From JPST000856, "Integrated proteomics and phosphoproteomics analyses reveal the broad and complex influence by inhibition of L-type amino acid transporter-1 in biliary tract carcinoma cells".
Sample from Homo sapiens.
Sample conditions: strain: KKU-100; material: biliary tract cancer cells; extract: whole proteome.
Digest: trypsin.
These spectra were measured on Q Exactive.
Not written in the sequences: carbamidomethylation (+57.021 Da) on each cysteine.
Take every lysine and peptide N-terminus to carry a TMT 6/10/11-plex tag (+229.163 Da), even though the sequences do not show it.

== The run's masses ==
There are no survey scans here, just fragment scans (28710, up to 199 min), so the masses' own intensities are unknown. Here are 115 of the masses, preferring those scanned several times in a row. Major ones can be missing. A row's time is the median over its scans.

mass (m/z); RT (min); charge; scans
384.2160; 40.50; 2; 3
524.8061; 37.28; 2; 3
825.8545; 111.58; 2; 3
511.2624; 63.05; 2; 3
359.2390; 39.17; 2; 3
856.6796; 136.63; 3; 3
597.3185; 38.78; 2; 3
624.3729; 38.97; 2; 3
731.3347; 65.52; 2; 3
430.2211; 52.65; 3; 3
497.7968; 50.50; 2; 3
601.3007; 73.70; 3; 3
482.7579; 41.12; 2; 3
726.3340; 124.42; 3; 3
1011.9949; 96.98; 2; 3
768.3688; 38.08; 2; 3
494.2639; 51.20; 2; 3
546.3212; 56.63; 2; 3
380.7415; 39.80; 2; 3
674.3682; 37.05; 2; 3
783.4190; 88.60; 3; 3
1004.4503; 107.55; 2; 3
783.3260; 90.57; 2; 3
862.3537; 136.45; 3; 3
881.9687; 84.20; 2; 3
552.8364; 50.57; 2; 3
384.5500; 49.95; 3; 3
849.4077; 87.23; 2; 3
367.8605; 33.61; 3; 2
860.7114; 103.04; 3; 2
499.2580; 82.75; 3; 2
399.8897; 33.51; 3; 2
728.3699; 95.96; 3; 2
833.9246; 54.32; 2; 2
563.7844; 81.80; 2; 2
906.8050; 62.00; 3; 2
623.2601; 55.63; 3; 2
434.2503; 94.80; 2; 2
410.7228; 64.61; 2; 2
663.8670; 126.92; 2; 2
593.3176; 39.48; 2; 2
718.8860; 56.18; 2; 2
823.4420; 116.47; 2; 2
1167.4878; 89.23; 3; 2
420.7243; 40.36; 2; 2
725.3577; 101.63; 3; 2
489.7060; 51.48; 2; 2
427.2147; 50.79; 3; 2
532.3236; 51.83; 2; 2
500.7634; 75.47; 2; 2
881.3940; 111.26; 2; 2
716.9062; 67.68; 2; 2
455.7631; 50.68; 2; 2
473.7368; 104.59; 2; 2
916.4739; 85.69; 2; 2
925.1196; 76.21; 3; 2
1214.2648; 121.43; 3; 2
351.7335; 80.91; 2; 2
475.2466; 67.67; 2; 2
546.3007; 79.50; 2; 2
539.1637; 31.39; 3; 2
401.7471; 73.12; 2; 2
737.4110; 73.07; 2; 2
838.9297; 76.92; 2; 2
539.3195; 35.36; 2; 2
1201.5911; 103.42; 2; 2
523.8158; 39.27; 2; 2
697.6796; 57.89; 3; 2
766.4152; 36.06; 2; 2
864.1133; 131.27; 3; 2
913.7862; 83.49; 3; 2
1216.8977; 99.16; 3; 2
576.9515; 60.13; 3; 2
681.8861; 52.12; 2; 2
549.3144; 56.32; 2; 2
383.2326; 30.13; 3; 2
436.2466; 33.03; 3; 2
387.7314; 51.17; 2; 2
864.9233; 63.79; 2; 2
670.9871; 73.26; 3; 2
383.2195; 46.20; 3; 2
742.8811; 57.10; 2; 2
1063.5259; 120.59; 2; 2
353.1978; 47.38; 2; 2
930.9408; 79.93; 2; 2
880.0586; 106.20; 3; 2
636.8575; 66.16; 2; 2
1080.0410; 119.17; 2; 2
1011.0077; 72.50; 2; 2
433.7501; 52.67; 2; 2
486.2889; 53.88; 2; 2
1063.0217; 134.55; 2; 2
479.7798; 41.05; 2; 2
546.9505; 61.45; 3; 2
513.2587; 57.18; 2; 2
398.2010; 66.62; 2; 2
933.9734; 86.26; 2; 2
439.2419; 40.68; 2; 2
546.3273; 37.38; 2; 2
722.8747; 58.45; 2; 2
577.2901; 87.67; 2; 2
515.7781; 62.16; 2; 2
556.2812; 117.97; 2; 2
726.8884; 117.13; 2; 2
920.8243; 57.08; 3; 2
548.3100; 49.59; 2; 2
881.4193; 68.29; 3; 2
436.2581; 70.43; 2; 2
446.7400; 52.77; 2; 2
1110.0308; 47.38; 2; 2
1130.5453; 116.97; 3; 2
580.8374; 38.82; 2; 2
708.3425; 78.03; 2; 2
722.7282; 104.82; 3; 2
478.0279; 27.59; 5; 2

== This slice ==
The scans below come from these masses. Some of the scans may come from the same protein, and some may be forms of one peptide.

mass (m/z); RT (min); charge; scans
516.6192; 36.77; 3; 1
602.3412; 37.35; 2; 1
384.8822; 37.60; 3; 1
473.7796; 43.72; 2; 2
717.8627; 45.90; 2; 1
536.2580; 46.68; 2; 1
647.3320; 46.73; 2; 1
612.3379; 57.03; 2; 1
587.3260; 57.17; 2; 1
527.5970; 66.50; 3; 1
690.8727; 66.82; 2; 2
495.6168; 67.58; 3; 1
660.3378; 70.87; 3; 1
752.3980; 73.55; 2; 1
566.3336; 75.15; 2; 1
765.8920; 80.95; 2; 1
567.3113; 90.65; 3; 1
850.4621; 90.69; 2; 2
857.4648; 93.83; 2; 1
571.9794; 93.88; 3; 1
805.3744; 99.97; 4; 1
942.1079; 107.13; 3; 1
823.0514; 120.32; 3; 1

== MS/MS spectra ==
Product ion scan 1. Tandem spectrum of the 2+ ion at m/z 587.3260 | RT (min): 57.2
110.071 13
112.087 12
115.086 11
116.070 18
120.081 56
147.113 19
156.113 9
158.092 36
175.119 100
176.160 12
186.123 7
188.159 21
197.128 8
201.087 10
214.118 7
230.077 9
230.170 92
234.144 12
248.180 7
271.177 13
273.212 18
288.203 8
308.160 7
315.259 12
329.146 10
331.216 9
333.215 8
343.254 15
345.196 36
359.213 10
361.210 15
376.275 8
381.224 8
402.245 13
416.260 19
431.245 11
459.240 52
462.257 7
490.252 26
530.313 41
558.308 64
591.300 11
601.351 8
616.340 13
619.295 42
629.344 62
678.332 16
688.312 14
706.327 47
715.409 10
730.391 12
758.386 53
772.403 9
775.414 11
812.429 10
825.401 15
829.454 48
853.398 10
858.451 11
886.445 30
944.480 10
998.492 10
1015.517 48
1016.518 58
Shortlist:
  DNVAEQLR (confident)
Identified fragments: y(1) at 175.119 | tag ion at 230.170 | b(3) at 558.308 | b(4) at 629.344 | b(5) at 758.386 | b(2) at 459.240 | y(7) at 829.454 | a(3) at 530.313 | y(1)-NH3 at 158.092 | b(1) at 345.196 | b(6) at 886.445 | y(3) at 416.260 | y(5) at 616.340 | y(2)-NH3 at 271.177 | a(5) at 730.391 | imm R-NH3 at 112.087 | a(6) at 858.451 | a(2) at 431.245 | int. AE at 201.087 | int. AEQ at 329.146 | y(6) at 715.409 | y(7)-NH3 at 812.429 | y(2) at 288.203 | a(4) at 601.351 | int. NV-CO at 186.123 | int. NV at 214.118

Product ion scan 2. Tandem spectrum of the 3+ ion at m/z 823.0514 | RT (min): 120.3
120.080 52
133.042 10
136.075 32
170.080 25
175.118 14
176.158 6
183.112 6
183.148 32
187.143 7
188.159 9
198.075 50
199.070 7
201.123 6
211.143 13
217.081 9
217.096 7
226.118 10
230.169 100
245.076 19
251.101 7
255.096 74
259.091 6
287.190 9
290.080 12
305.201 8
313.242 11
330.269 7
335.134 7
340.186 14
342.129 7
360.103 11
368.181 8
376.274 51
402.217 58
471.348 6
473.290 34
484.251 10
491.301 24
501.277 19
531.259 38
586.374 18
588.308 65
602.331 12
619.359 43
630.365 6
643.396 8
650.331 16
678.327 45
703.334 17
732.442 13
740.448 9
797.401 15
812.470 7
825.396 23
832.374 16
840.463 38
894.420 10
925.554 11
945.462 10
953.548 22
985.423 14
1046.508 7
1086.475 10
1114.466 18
Shortlist:
  GN(deam)EFFCEVDEDYIQDK (confident)
Identified fragments: tag ion at 230.169 | b(2) at 402.217 | imm F at 120.080 | y(1) at 376.274 | b(4) at 678.327 | y(3) at 619.359 | b(3) at 531.259 | y(2)-H2O at 473.290 | imm Y at 136.075 | y(2) at 491.301 | b(5) at 825.396 | b(7) at 1114.466 | a(4) at 650.331 | a(5) at 797.401 | b(6) at 985.423 | y(4) at 732.442 | y(3)-NH3 at 602.331 | int. DED at 360.103 | imm C(cam) at 133.042 | a(7) at 1086.475 | b(1) at 287.190

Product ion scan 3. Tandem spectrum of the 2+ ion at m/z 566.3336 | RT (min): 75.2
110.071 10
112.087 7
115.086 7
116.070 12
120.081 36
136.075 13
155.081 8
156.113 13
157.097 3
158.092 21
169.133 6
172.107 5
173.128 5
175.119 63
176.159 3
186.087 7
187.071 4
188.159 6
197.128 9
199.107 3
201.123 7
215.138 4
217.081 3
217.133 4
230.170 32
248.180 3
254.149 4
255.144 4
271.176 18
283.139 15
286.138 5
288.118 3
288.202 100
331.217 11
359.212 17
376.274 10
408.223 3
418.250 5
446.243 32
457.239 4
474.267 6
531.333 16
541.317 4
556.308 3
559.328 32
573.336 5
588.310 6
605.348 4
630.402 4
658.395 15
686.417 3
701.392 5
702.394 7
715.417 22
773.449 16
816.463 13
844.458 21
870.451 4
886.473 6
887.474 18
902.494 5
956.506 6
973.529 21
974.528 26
Shortlist:
  ESIVGEIR (confident)
Identified fragments: y(2) at 288.202 | y(1) at 175.119 | tag ion at 230.170 | b(2) at 446.243 | b(3) at 559.328 | b(5) at 715.417 | y(1)-NH3 at 158.092 | b(6) at 844.458 | y(2)-NH3 at 271.176 | b(1) at 359.212 | a(3) at 531.333 | y(7) at 773.449 | b(4) at 658.395 | a(6) at 816.463 | a(1) at 331.217 | int. SI at 201.123 | imm R-NH3 at 112.087 | y(4) at 474.267 | int. VGE at 286.138 | a(2) at 418.250 | y(5) at 573.336 | int. SI-CO at 173.128 | y(4)-NH3 at 457.239 | b(3)-H2O at 541.317 | int. GE at 187.071 | a(4) at 630.402 | y(6) at 686.417 | y(5)-NH3 at 556.308 | int. VG at 157.097

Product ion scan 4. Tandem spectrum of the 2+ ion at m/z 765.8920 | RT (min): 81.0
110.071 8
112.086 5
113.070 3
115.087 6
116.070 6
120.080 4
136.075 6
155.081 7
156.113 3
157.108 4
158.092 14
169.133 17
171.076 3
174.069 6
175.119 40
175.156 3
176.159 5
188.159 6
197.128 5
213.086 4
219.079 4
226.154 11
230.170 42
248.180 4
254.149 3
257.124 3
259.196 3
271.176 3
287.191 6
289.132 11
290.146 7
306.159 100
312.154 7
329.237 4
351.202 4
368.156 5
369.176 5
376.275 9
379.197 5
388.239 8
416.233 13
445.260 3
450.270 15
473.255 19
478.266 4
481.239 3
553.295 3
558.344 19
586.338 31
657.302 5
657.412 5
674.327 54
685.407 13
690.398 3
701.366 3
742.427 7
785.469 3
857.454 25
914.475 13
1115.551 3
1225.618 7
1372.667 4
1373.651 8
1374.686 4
Shortlist:
  GEGLVGDGPVDMR (confident)
Identified fragments: y(2) at 306.159 | y(6) at 674.327 | tag ion at 230.170 | y(1) at 175.119 | b(4) at 586.338 | b(7) at 857.454 | a(4) at 558.344 | b(3) at 473.255 | int. PV-CO at 169.133 | y(1)-NH3 at 158.092 | b(5) at 685.407 | b(8) at 914.475 | b(2) at 416.233 | y(2)-NH3 at 289.132 | a(2) at 388.239 | int. GP at 155.081 | int. PVD at 312.154 | b(11) at 1225.618 | b(6) at 742.427 | b(1) at 287.191 | imm R-NH3 at 112.086 | a(5) at 657.412 | int. DGPV at 369.176 | int. PV at 197.128 | y(6)-NH3 at 657.302 | y(1)-H2O at 157.108 | int. GPV at 254.149 | a(3) at 445.260 | y(11) at 1115.551 | a(1) at 259.196

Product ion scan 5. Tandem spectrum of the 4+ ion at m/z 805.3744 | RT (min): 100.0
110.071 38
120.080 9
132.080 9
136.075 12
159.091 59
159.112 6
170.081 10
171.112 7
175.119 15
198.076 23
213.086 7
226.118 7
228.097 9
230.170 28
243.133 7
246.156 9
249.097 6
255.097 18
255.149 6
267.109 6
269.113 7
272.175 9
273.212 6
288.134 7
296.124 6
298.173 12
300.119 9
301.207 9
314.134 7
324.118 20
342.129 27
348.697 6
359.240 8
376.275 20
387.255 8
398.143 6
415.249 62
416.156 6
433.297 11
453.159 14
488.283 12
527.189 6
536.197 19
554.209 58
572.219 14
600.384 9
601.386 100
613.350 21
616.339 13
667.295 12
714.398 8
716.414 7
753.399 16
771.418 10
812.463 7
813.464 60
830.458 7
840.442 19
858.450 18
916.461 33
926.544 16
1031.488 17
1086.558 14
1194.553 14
Shortlist:
  ANPTTGSVEWLEEDEHYDYHQEIAR (confident)
Identified fragments: b(2) at 415.249 | imm W at 159.091 | imm H at 110.071 | y(7) at 916.461 | tag ion at 230.170 | b(4) at 613.350 | b(7)-H2O at 840.442 | b(7) at 858.450 | y(8) at 1031.488 | y(6) at 753.399 | y(1) at 175.119 | y(9) at 1194.553 | b(9) at 1086.558 | y(5) at 616.339 | imm Y at 136.075 | y(4) at 488.283 | b(6) at 771.418 | b(1) at 301.207 | y(2) at 246.156 | a(2) at 387.255 | y(3) at 359.240 | b(5) at 714.398 | a(7) at 830.458 | a(1) at 273.212 | int. HYD at 416.156

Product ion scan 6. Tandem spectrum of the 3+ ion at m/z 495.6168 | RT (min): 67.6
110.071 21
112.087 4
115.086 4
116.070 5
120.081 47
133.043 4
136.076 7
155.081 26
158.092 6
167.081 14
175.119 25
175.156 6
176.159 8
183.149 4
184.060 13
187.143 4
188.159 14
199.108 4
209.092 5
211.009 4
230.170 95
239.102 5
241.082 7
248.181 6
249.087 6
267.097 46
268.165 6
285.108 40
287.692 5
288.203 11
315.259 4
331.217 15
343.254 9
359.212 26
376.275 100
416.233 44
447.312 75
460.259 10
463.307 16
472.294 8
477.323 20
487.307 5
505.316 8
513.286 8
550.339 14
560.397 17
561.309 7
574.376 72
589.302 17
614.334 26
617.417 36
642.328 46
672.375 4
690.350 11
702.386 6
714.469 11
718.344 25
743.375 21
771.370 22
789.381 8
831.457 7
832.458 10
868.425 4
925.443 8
Shortlist:
  EGPEEPGLAK (confident)
Identified fragments: y(1) at 376.275 | tag ion at 230.170 | y(2) at 447.312 | b(4) at 642.328 | b(2) at 416.233 | y(4) at 617.417 | b(1) at 359.212 | a(4) at 614.334 | b(5) at 771.370 | a(5) at 743.375 | y(3) at 560.397 | a(1) at 331.217 | y(5) at 714.469 | b(3) at 513.286 | b(7) at 925.443 | int. PGL at 268.165 | b(6) at 868.425

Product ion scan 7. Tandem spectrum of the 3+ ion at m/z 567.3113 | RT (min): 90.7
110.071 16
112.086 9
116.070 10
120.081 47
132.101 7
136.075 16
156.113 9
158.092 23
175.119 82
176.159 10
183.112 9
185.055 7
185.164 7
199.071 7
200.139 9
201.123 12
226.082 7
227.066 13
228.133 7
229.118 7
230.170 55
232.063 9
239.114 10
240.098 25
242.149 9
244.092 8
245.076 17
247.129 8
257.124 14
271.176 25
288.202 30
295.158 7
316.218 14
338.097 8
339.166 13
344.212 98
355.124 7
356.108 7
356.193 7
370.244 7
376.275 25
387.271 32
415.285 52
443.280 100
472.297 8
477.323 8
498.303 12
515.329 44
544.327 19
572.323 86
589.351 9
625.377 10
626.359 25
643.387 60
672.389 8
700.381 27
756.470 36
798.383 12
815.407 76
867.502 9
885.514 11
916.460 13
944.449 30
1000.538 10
Shortlist:
  NVEQDELQQVIR (confident)
Identified fragments: b(2) at 443.280 | b(1) at 344.212 | b(3) at 572.323 | y(1) at 175.119 | b(5) at 815.407 | y(5) at 643.387 | tag ion at 230.170 | a(2) at 415.285 | y(4) at 515.329 | y(6) at 756.470 | y(3) at 387.271 | y(2) at 288.202 | b(6) at 944.449 | b(4) at 700.381 | y(5)-NH3 at 626.359 | y(2)-NH3 at 271.176 | y(1)-NH3 at 158.092 | a(3) at 544.327 | int. DE at 245.076 | int. QQ at 257.124 | a(1) at 316.218 | a(6) at 916.460 | int. DE-H2O at 227.066 | y(4)-NH3 at 498.303 | b(5)-NH3 at 798.383 | int. VE-CO at 201.123 | y(7) at 885.514 | y(8) at 1000.538 | int. QV-CO at 200.139 | imm R-NH3 at 112.086 | int. LQ at 242.149 | y(7)-H2O at 867.502 | a(4) at 672.389 | int. QD at 244.092 | int. QQV at 356.193 | y(3)-NH3 at 370.244 | int. VE at 229.118 | int. QV at 228.133

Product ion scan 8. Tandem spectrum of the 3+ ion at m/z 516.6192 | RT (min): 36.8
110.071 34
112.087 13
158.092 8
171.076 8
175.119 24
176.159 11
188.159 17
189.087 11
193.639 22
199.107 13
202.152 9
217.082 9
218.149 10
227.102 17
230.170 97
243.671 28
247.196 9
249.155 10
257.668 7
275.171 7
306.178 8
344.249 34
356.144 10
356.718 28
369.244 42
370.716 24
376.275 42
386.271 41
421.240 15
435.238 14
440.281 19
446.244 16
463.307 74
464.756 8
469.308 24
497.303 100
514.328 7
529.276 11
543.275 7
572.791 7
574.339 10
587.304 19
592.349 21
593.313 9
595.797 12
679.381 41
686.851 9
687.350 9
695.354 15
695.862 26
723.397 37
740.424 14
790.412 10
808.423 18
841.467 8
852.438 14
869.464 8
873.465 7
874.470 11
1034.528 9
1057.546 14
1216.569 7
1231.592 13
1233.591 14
Shortlist:
  RQPEESESK (confident)
Identified fragments: b(2)-NH3 at 497.303 | tag ion at 230.170 | y(2) at 463.307 | y(1) at 376.275 | b(1) at 386.271 | y(4) at 679.381 | b(4)-NH3 at 723.397 | b(4)++ at 370.716 | b(1)++ at 193.639 | y(3) at 592.349 | y(5) at 808.423 | int. PE at 227.102 | b(4) at 740.424 | b(5)++ at 435.238 | b(5)-NH3 at 852.438 | imm R-NH3 at 112.087 | int. PE-CO at 199.107 | int. ES-CO at 189.087 | y(5)-H2O at 790.412 | b(2)-NH3++ at 249.155 | int. PEE at 356.144 | y(3)-H2O at 574.339 | y(7) at 1034.528 | int. ES at 217.082 | b(5) at 869.464 | a(5) at 841.467 | b(2)++ at 257.668 | b(7)++ at 543.275 | b(2) at 514.328 | y(8)-H2O++ at 572.791

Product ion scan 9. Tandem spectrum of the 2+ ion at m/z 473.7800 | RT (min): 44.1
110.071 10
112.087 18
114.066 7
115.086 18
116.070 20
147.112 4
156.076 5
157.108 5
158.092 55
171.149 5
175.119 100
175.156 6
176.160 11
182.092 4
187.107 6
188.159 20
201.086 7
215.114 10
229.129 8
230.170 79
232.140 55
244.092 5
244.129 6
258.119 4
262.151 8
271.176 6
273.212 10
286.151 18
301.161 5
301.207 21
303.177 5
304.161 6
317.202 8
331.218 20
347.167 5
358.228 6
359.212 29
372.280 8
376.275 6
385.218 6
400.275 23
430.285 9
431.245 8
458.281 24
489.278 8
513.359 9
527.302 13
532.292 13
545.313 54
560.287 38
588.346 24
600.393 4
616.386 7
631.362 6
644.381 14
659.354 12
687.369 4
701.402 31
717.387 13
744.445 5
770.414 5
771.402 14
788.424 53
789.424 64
Shortlist:
  EVSVGAR (confident)
Identified fragments: y(1) at 175.119 | tag ion at 230.170 | y(1)-NH3 at 158.092 | b(3) at 545.313 | b(5) at 701.402 | b(1) at 359.212 | y(6) at 588.346 | b(2) at 458.281 | a(1) at 331.218 | imm R-NH3 at 112.087 | y(3)-NH3 at 286.151 | b(4) at 644.381 | b(3)-H2O at 527.302 | a(2) at 430.285 | y(2)-NH3 at 229.129 | y(5) at 489.278 | a(4) at 616.386 | int. SVG at 244.129 | y(4)-NH3 at 385.218 | y(3) at 303.177 | y(1)-H2O at 157.108

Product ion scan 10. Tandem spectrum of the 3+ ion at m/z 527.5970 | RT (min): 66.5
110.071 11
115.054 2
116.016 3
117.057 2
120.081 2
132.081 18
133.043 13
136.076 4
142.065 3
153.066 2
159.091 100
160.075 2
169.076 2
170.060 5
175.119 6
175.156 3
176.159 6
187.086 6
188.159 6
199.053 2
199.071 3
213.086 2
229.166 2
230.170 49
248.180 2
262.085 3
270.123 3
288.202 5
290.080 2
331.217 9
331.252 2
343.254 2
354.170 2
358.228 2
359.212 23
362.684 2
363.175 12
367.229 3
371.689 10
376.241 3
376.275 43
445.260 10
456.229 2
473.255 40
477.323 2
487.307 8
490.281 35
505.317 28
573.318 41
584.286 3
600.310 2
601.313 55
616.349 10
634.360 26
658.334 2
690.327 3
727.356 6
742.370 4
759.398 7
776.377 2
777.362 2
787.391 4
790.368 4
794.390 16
Shortlist:
  ENQWCEEK (confident)
Identified fragments: imm W at 159.091 | b(3) at 601.313 | tag ion at 230.170 | y(1) at 376.275 | a(3) at 573.318 | b(2) at 473.255 | y(2) at 505.317 | y(3) at 634.360 | b(1) at 359.212 | y(4) at 794.390 | imm C(cam) at 133.043 | a(2) at 445.260 | y(3)-H2O at 616.349 | a(1) at 331.217 | y(2)-H2O at 487.307 | a(4) at 759.398 | b(4) at 787.391 | int. CE-CO at 262.085 | b(3)-NH3 at 584.286 | int. CE at 290.080 | b(2)-NH3 at 456.229 | y(4)-H2O at 776.377 | y(4)-NH3 at 777.362

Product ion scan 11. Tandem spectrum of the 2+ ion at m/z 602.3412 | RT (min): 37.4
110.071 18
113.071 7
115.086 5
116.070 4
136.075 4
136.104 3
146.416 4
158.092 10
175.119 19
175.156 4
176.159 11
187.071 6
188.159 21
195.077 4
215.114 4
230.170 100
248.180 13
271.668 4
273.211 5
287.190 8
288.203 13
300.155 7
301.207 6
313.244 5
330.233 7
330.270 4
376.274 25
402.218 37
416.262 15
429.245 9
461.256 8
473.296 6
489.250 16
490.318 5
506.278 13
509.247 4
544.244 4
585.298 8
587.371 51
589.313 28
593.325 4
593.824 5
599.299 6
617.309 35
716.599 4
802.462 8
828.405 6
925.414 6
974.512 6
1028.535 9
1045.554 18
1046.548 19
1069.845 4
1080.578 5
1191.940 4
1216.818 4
Shortlist:
  GDSQPNK (fairly confident)
Identified fragments: tag ion at 230.170 | y(3) at 587.371 | b(2) at 402.218 | b(4) at 617.309 | a(4) at 589.313 | y(1) at 376.274 | b(3) at 489.250 | b(1) at 287.190 | a(3) at 461.256 | y(5) at 802.462 | b(6) at 828.405 | b(4)-H2O at 599.299 | y(2)-NH3 at 473.296 | y(2) at 490.318 | prec-NH3++ at 593.824

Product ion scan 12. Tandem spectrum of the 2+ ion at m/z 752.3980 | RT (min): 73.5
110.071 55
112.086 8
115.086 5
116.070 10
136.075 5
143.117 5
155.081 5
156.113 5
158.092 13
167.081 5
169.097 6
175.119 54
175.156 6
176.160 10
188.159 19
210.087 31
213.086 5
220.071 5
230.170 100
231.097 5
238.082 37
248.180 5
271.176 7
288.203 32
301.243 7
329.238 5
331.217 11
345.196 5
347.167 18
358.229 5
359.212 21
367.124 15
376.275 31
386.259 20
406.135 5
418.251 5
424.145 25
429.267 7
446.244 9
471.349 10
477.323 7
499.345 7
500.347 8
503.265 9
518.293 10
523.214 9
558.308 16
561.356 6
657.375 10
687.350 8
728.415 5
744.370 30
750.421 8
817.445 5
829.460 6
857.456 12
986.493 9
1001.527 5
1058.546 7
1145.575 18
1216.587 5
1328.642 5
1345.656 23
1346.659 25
Shortlist:
  ESGPSGIETELR (confident)
Identified fragments: tag ion at 230.170 | y(1) at 175.119 | y(2) at 288.203 | b(6) at 744.370 | b(1) at 359.212 | y(11) at 1145.575 | y(1)-NH3 at 158.092 | b(7) at 857.456 | a(1) at 331.217 | y(4) at 518.293 | b(3) at 503.265 | b(8) at 986.493 | b(2) at 446.244 | b(5) at 687.350 | imm R-NH3 at 112.086 | y(2)-NH3 at 271.176 | y(10) at 1058.546 | a(7) at 829.460 | y(7) at 817.445 | y(9) at 1001.527 | b(10) at 1216.587 | a(2) at 418.251

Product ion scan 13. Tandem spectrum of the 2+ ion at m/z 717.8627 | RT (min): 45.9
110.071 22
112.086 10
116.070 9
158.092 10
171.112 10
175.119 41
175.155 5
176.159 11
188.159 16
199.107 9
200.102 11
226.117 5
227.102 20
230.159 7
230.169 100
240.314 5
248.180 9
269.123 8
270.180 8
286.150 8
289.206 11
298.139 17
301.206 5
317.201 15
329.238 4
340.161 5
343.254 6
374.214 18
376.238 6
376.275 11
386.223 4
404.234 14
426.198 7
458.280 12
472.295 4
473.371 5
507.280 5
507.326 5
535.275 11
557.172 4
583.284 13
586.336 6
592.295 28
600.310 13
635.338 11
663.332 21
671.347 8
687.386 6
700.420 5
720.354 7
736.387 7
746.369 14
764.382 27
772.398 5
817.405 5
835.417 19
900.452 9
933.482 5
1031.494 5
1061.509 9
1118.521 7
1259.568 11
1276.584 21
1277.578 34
Shortlist:
  SSMGATAPEAQR (confident)
Identified fragments: tag ion at 230.169 | y(1) at 175.119 | b(4) at 592.295 | b(6) at 764.382 | b(5) at 663.332 | int. PE at 227.102 | b(7) at 835.417 | y(3) at 374.214 | int. APE at 298.139 | b(1) at 317.201 | b(2) at 404.234 | b(6)-H2O at 746.369 | y(5) at 600.310 | y(5)-NH3 at 583.284 | b(3) at 535.275 | a(5) at 635.338 | a(1) at 289.206 | int. AQ at 200.102 | imm R-NH3 at 112.086 | y(1)-NH3 at 158.092 | b(9) at 1061.509 | y(9) at 900.452 | int. PE-CO at 199.107 | y(6) at 671.347 | y(2)-NH3 at 286.150 | a(6) at 736.387 | int. PEAQ at 426.198 | y(11) at 1118.521 | a(2) at 376.238 | b(7)-H2O at 817.405 | y(7) at 772.398 | a(3) at 507.280 | y(10) at 1031.494 | b(2)-H2O at 386.223

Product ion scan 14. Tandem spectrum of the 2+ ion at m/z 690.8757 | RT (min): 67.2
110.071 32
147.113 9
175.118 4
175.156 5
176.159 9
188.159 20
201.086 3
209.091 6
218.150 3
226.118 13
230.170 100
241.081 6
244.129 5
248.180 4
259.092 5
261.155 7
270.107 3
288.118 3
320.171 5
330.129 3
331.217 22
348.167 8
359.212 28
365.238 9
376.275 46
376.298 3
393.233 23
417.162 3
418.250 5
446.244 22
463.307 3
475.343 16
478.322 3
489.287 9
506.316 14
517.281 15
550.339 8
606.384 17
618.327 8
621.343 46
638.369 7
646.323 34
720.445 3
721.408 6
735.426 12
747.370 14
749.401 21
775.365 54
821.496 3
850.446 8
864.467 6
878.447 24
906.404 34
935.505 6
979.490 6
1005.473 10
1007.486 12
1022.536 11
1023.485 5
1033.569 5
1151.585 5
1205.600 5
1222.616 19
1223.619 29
Shortlist:
  ESAEEMVK (confident)
Identified fragments: tag ion at 230.170 | b(5) at 775.365 | y(1) at 376.275 | b(6) at 906.404 | b(4) at 646.323 | b(1) at 359.212 | b(2) at 446.244 | a(1) at 331.217 | y(3) at 606.384 | y(2) at 475.343 | b(3) at 517.281 | a(5) at 747.370 | y(4) at 735.426 | y(7) at 1022.536 | b(7) at 1005.473 | a(3) at 489.287 | a(4) at 618.327 | y(5) at 864.467 | y(6) at 935.505 | a(2) at 418.250 | int. AEE at 330.129 | int. SAEE at 417.162 | int. SAE-H2O at 270.107 | int. SAE at 288.118

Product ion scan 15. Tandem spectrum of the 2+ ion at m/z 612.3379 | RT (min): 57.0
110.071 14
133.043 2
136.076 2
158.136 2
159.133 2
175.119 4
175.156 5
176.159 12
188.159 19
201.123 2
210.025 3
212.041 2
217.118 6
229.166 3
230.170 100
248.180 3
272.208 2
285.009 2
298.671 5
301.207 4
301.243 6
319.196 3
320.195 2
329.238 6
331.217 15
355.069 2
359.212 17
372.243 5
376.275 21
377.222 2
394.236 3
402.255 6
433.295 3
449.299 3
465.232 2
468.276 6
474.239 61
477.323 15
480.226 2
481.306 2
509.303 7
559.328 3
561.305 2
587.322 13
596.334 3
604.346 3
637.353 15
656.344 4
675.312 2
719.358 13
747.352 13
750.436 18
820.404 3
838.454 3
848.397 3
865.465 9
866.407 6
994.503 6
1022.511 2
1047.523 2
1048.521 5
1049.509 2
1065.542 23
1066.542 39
Shortlist:
  Q(deam)DLM(ox)GGK (confident)
Identified fragments: tag ion at 230.170 | b(2) at 474.239 | y(1) at 376.275 | y(5) at 750.436 | b(1) at 359.212 | y(4) at 637.353 | a(1) at 331.217 | b(3) at 587.322 | y(6) at 865.465 | b(6) at 848.397 | a(6) at 820.404 | a(3) at 559.328 | y(2) at 433.295

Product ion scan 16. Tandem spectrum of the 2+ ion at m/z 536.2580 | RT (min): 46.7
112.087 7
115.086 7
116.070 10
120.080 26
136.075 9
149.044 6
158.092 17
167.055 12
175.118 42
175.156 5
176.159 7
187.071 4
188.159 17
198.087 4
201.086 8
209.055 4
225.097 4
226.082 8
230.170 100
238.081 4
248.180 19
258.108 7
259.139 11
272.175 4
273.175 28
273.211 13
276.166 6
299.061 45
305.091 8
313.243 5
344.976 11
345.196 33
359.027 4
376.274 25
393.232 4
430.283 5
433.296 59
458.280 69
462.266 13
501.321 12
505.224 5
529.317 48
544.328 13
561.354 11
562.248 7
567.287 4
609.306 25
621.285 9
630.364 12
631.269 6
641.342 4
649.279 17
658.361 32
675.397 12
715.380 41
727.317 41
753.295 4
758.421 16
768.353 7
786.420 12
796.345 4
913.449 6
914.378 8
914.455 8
Shortlist:
  N(deam)CGSFTR (confident)
Identified fragments: tag ion at 230.170 | y(1) at 175.118 | y(6) at 727.317 | b(1) at 345.196 | imm F at 120.080 | y(1)-NH3 at 158.092 | b(4) at 649.279 | y(2)-NH3 at 259.139 | a(4) at 621.285 | int. CGS at 305.091 | a(5) at 768.353 | b(3) at 562.248 | imm R-NH3 at 112.087 | y(2) at 276.166 | b(4)-H2O at 631.269 | b(2) at 505.224 | b(5) at 796.345 | y(5) at 567.287

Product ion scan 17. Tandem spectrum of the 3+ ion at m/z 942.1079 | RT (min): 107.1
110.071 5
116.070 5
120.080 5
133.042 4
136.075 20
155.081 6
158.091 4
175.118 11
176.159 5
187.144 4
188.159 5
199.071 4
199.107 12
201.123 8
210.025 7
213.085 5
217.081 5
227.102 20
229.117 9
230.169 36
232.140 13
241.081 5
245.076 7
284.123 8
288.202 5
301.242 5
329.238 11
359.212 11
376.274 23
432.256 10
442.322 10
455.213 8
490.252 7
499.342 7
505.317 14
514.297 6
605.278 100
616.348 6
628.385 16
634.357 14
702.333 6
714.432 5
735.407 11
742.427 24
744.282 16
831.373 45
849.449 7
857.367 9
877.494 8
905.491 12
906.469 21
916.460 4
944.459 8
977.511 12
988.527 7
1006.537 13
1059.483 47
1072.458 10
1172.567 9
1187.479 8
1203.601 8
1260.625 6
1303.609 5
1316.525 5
Shortlist:
  EMDPEIDIMCTGPEAGNTEEK (confident)
Identified fragments: b(3) at 605.278 | b(7) at 1059.483 | b(5) at 831.373 | tag ion at 230.169 | y(1) at 376.274 | y(6) at 906.469 | int. PE at 227.102 | y(2) at 505.317 | y(3) at 634.357 | y(7) at 977.511 | int. PE-CO at 199.107 | y(4) at 735.407 | b(1) at 359.212 | b(8) at 1172.567 | int. ID at 229.117 | b(6) at 944.459 | int. GPE at 284.123 | y(9) at 1203.601 | int. DPEI at 455.213 | int. ID-CO at 201.123 | y(5) at 849.449 | b(2) at 490.252 | y(10) at 1260.625 | int. GP at 155.081 | b(4) at 702.333 | y(3)-H2O at 616.348 | int. DP at 213.085 | b(9) at 1303.609 | imm C(cam) at 133.042 | a(6) at 916.460

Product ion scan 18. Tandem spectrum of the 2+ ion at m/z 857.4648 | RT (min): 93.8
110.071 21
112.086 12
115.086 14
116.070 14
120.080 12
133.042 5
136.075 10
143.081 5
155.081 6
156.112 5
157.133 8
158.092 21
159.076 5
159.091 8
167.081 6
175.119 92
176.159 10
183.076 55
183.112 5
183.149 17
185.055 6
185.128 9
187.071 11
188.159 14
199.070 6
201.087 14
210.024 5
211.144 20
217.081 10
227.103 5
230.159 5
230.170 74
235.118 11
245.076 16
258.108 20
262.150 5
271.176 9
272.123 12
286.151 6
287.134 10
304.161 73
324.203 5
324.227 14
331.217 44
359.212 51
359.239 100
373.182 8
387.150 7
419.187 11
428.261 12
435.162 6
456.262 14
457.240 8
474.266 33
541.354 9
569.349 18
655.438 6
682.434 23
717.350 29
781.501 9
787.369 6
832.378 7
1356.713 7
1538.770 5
Shortlist:
  EPLLVTN(deam)GADN(deam)ALR (confident)
Identified fragments: y(3) at 359.239 | y(1) at 175.119 | tag ion at 230.170 | b(1) at 359.212 | a(1) at 331.217 | y(4) at 474.266 | y(7) at 717.350 | b(4) at 682.434 | y(1)-NH3 at 158.092 | int. PL at 211.144 | b(3) at 569.349 | int. PL-CO at 183.149 | b(2) at 456.262 | int. PLL at 324.227 | imm R-NH3 at 112.086 | int. AD at 187.071 | int. TN(deam) at 217.081 | y(2)-NH3 at 271.176 | b(5) at 781.501 | int. AL at 185.128 | a(3) at 541.354 | int. AL-CO at 157.133 | y(4)-NH3 at 457.240 | y(8) at 832.378 | int. TN(deam)-H2O at 199.070 | int. AD-CO at 159.076

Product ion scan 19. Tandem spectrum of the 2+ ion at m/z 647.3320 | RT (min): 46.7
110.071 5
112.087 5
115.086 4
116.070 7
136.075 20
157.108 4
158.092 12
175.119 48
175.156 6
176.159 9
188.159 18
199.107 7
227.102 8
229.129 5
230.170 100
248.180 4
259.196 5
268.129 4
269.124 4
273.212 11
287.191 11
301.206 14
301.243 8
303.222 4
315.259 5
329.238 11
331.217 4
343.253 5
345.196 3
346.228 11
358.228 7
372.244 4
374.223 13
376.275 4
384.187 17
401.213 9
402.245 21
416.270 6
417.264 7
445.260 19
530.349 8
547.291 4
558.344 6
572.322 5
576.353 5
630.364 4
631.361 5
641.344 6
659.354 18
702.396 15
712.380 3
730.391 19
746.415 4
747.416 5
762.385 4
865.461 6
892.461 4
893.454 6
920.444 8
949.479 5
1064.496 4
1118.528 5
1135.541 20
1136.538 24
Shortlist:
  GSPTSAYPER (fairly confident)
Identified fragments: tag ion at 230.170 | y(1) at 175.119 | imm Y at 136.075 | b(6) at 730.391 | b(5) at 659.354 | y(3)-NH3 at 384.187 | a(6) at 702.396 | b(2) at 374.223 | y(1)-NH3 at 158.092 | b(1) at 287.191 | a(2) at 346.228 | y(3) at 401.213 | y(8) at 920.444 | a(7) at 865.461 | b(5)-H2O at 641.344 | b(7) at 893.454 | imm R-NH3 at 112.087 | b(4) at 572.322 | a(5) at 631.361 | a(1) at 259.196 | y(1)-H2O at 157.108 | b(6)-H2O at 712.380

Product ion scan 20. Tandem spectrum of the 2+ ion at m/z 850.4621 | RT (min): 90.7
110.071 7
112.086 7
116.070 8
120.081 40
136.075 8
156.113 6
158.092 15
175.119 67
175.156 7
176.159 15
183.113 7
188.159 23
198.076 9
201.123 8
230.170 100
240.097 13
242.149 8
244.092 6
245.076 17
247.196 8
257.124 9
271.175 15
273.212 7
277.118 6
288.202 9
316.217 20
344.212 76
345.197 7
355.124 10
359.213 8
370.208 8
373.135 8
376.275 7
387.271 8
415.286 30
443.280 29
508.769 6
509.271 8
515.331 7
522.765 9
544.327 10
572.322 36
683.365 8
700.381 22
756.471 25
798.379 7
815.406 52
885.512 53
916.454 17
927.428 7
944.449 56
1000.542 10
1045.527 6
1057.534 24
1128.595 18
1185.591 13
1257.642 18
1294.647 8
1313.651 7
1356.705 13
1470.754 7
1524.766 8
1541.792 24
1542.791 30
Same neutral mass as scan 7, at another charge and at about the same time. Shared peaks include that scan's b(6), y(1), y(2), y(3), y(4), y(6), y(7) and y(8).
Shortlist:
  NVEQDELQQVIR (confident)
Identified fragments: tag ion at 230.170 | b(1) at 344.212 | y(1) at 175.119 | b(6) at 944.449 | y(7) at 885.512 | b(5) at 815.406 | b(3) at 572.322 | a(2) at 415.286 | b(2) at 443.280 | y(6) at 756.471 | b(7) at 1057.534 | b(4) at 700.381 | a(1) at 316.217 | y(10) at 1257.642 | y(9) at 1128.595 | int. DE at 245.076 | a(6) at 916.454 | y(1)-NH3 at 158.092 | y(2)-NH3 at 271.175 | y(11) at 1356.705 | b(8) at 1185.591 | a(3) at 544.327 | y(8) at 1000.542 | int. EQD-H2O at 355.124 | y(2) at 288.202 | int. QQ at 257.124 | int. LQ at 242.149 | y(3) at 387.271 | int. LQQ at 370.208 | int. EQD at 373.135 | y(4) at 515.331 | imm R-NH3 at 112.086 | b(5)-NH3 at 798.379 | b(9) at 1313.651 | b(6)-NH3 at 927.428 | int. QD at 244.092

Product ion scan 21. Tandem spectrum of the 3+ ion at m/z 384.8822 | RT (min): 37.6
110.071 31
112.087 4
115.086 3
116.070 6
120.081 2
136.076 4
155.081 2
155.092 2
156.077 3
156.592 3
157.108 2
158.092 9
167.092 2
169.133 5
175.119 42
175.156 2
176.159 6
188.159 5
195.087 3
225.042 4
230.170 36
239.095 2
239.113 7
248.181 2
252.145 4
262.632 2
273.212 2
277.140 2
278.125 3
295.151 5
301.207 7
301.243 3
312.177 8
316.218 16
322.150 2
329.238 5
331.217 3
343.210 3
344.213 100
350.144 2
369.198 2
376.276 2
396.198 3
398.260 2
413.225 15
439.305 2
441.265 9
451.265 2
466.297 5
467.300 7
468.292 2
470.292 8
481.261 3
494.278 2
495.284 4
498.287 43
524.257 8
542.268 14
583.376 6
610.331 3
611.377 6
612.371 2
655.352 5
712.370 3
Shortlist:
  NPGLETHR (confident)
Identified fragments: b(1) at 344.213 | b(3) at 498.287 | y(1) at 175.119 | tag ion at 230.170 | imm H at 110.071 | a(1) at 316.218 | y(3) at 413.225 | y(4) at 542.268 | y(1)-NH3 at 158.092 | b(2) at 441.265 | y(2) at 312.177 | a(3) at 470.292 | y(4)-H2O at 524.257 | int. TH at 239.113 | y(5) at 655.352 | y(2)-NH3 at 295.151 | imm R-NH3 at 112.087 | y(3)-NH3 at 396.198 | b(3)-NH3 at 481.261 | y(2)++ at 156.592 | y(6) at 712.370 | y(1)-H2O at 157.108 | y(4)-H2O++ at 262.632 | int. PG at 155.081

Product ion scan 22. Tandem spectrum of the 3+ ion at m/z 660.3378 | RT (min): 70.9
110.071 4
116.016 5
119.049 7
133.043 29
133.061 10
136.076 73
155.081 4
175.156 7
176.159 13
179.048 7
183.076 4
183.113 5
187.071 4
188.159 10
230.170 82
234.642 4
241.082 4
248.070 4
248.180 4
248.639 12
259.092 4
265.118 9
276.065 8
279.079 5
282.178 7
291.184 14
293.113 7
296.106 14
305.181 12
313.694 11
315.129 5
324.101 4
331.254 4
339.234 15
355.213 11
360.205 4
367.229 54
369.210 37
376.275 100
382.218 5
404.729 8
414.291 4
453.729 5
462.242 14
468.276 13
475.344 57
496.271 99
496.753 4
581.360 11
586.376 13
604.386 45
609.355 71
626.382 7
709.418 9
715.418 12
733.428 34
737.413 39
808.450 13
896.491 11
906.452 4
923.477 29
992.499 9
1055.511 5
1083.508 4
Shortlist: unassigned

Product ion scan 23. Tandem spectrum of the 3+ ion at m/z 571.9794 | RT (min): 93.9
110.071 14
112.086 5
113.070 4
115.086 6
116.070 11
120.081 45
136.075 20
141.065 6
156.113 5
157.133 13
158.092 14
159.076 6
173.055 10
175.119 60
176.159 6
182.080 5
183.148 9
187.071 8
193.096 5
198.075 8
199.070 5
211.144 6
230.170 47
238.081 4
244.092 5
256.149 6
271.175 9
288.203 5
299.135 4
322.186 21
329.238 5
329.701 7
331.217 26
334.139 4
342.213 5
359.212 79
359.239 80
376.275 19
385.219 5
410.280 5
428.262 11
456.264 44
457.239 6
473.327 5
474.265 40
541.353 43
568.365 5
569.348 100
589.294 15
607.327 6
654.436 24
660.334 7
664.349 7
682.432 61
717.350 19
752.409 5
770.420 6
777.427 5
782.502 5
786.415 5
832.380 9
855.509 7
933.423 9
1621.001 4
Same neutral mass as scan 18, at another charge and at about the same time. The peaks in common include that scan's b(2), b(3), b(4), y(1), y(3), y(4), y(7) and y(8).
Shortlist:
  EPLLVTN(deam)GADN(deam)ALR (confident)
Identified fragments: b(3) at 569.348 | y(3) at 359.239 | b(1) at 359.212 | b(4) at 682.432 | y(1) at 175.119 | tag ion at 230.170 | b(2) at 456.264 | a(3) at 541.353 | y(4) at 474.265 | a(1) at 331.217 | a(4) at 654.436 | y(7) at 717.350 | y(5) at 589.294 | y(1)-NH3 at 158.092 | int. N(deam)G at 173.055 | int. PL-CO at 183.148 | y(2)-NH3 at 271.175 | y(9) at 933.423 | y(8) at 832.380 | int. AD at 187.071 | y(6) at 660.334 | int. PL at 211.144 | y(4)-NH3 at 457.239 | int. AD-CO at 159.076 | y(2) at 288.203 | imm R-NH3 at 112.086 | y(3)-NH3 at 342.213 | int. N(deam)GA at 244.092

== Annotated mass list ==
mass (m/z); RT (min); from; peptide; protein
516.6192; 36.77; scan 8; RQPEESESK; SON
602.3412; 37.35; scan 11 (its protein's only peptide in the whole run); GDSQPNK; BRWD1 (rests on one peptide)
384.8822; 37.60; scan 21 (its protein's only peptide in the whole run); NPGLETHR; APTX (rests on one peptide)
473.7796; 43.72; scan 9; EVSVGAR; RRP12
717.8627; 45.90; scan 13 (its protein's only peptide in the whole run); SSMGATAPEAQR; ZFYVE27 (rests on one peptide)
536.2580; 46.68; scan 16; N(deam)CGSFTR; ACLY
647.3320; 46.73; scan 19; GSPTSAYPER; FAM83H
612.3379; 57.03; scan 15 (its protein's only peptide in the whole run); Q(deam)DLM(ox)GGK; TESK2 (rests on one peptide)
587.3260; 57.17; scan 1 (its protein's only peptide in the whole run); DNVAEQLR; PTGR2 (rests on one peptide)
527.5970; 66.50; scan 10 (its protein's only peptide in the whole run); ENQWCEEK; SKP1 (rests on one peptide)
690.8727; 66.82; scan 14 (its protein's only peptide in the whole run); ESAEEMVK; ESF1 (rests on one peptide)
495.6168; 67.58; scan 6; EGPEEPGLAK; FAM83H
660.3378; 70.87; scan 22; unlabelled; -
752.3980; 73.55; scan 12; ESGPSGIETELR; WDR36
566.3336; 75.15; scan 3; ESIVGEIR; ITPRID2
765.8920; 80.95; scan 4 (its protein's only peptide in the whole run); GEGLVGDGPVDMR; GATAD2A (rests on one peptide)
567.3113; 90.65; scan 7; NVEQDELQQVIR; ITPRID2
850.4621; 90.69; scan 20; NVEQDELQQVIR; ITPRID2
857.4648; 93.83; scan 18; EPLLVTN(deam)GADN(deam)ALR; WDR36
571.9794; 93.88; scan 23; EPLLVTN(deam)GADN(deam)ALR; WDR36
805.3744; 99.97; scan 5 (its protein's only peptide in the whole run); ANPTTGSVEWLEEDEHYDYHQEIAR; PRMT7 (rests on one peptide)
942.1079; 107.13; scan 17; EMDPEIDIMCTGPEAGNTEEK; ITPR2
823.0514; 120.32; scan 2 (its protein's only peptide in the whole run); GN(deam)EFFCEVDEDYIQDK; CSNK2B (rests on one peptide)

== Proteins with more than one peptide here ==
- Scans 3, 7 and 20: 2 peptides of Protein ITPRID2 (ITPRID2, P28290). These scans cover residues 1213-1224 and 1228-1235 of its 1259 residues.
- Scans 6 and 19: 2 peptides of Protein FAM83H (FAM83H, Q6ZRV2). These scans cover residues 655-664 and 869-878 of its 1179 residues.
- Scans 12, 18 and 23: 2 peptides of WD repeat-containing protein 36 (WDR36, Q8NI36). These scans cover residues 289-302 and 793-804 of its 895 residues.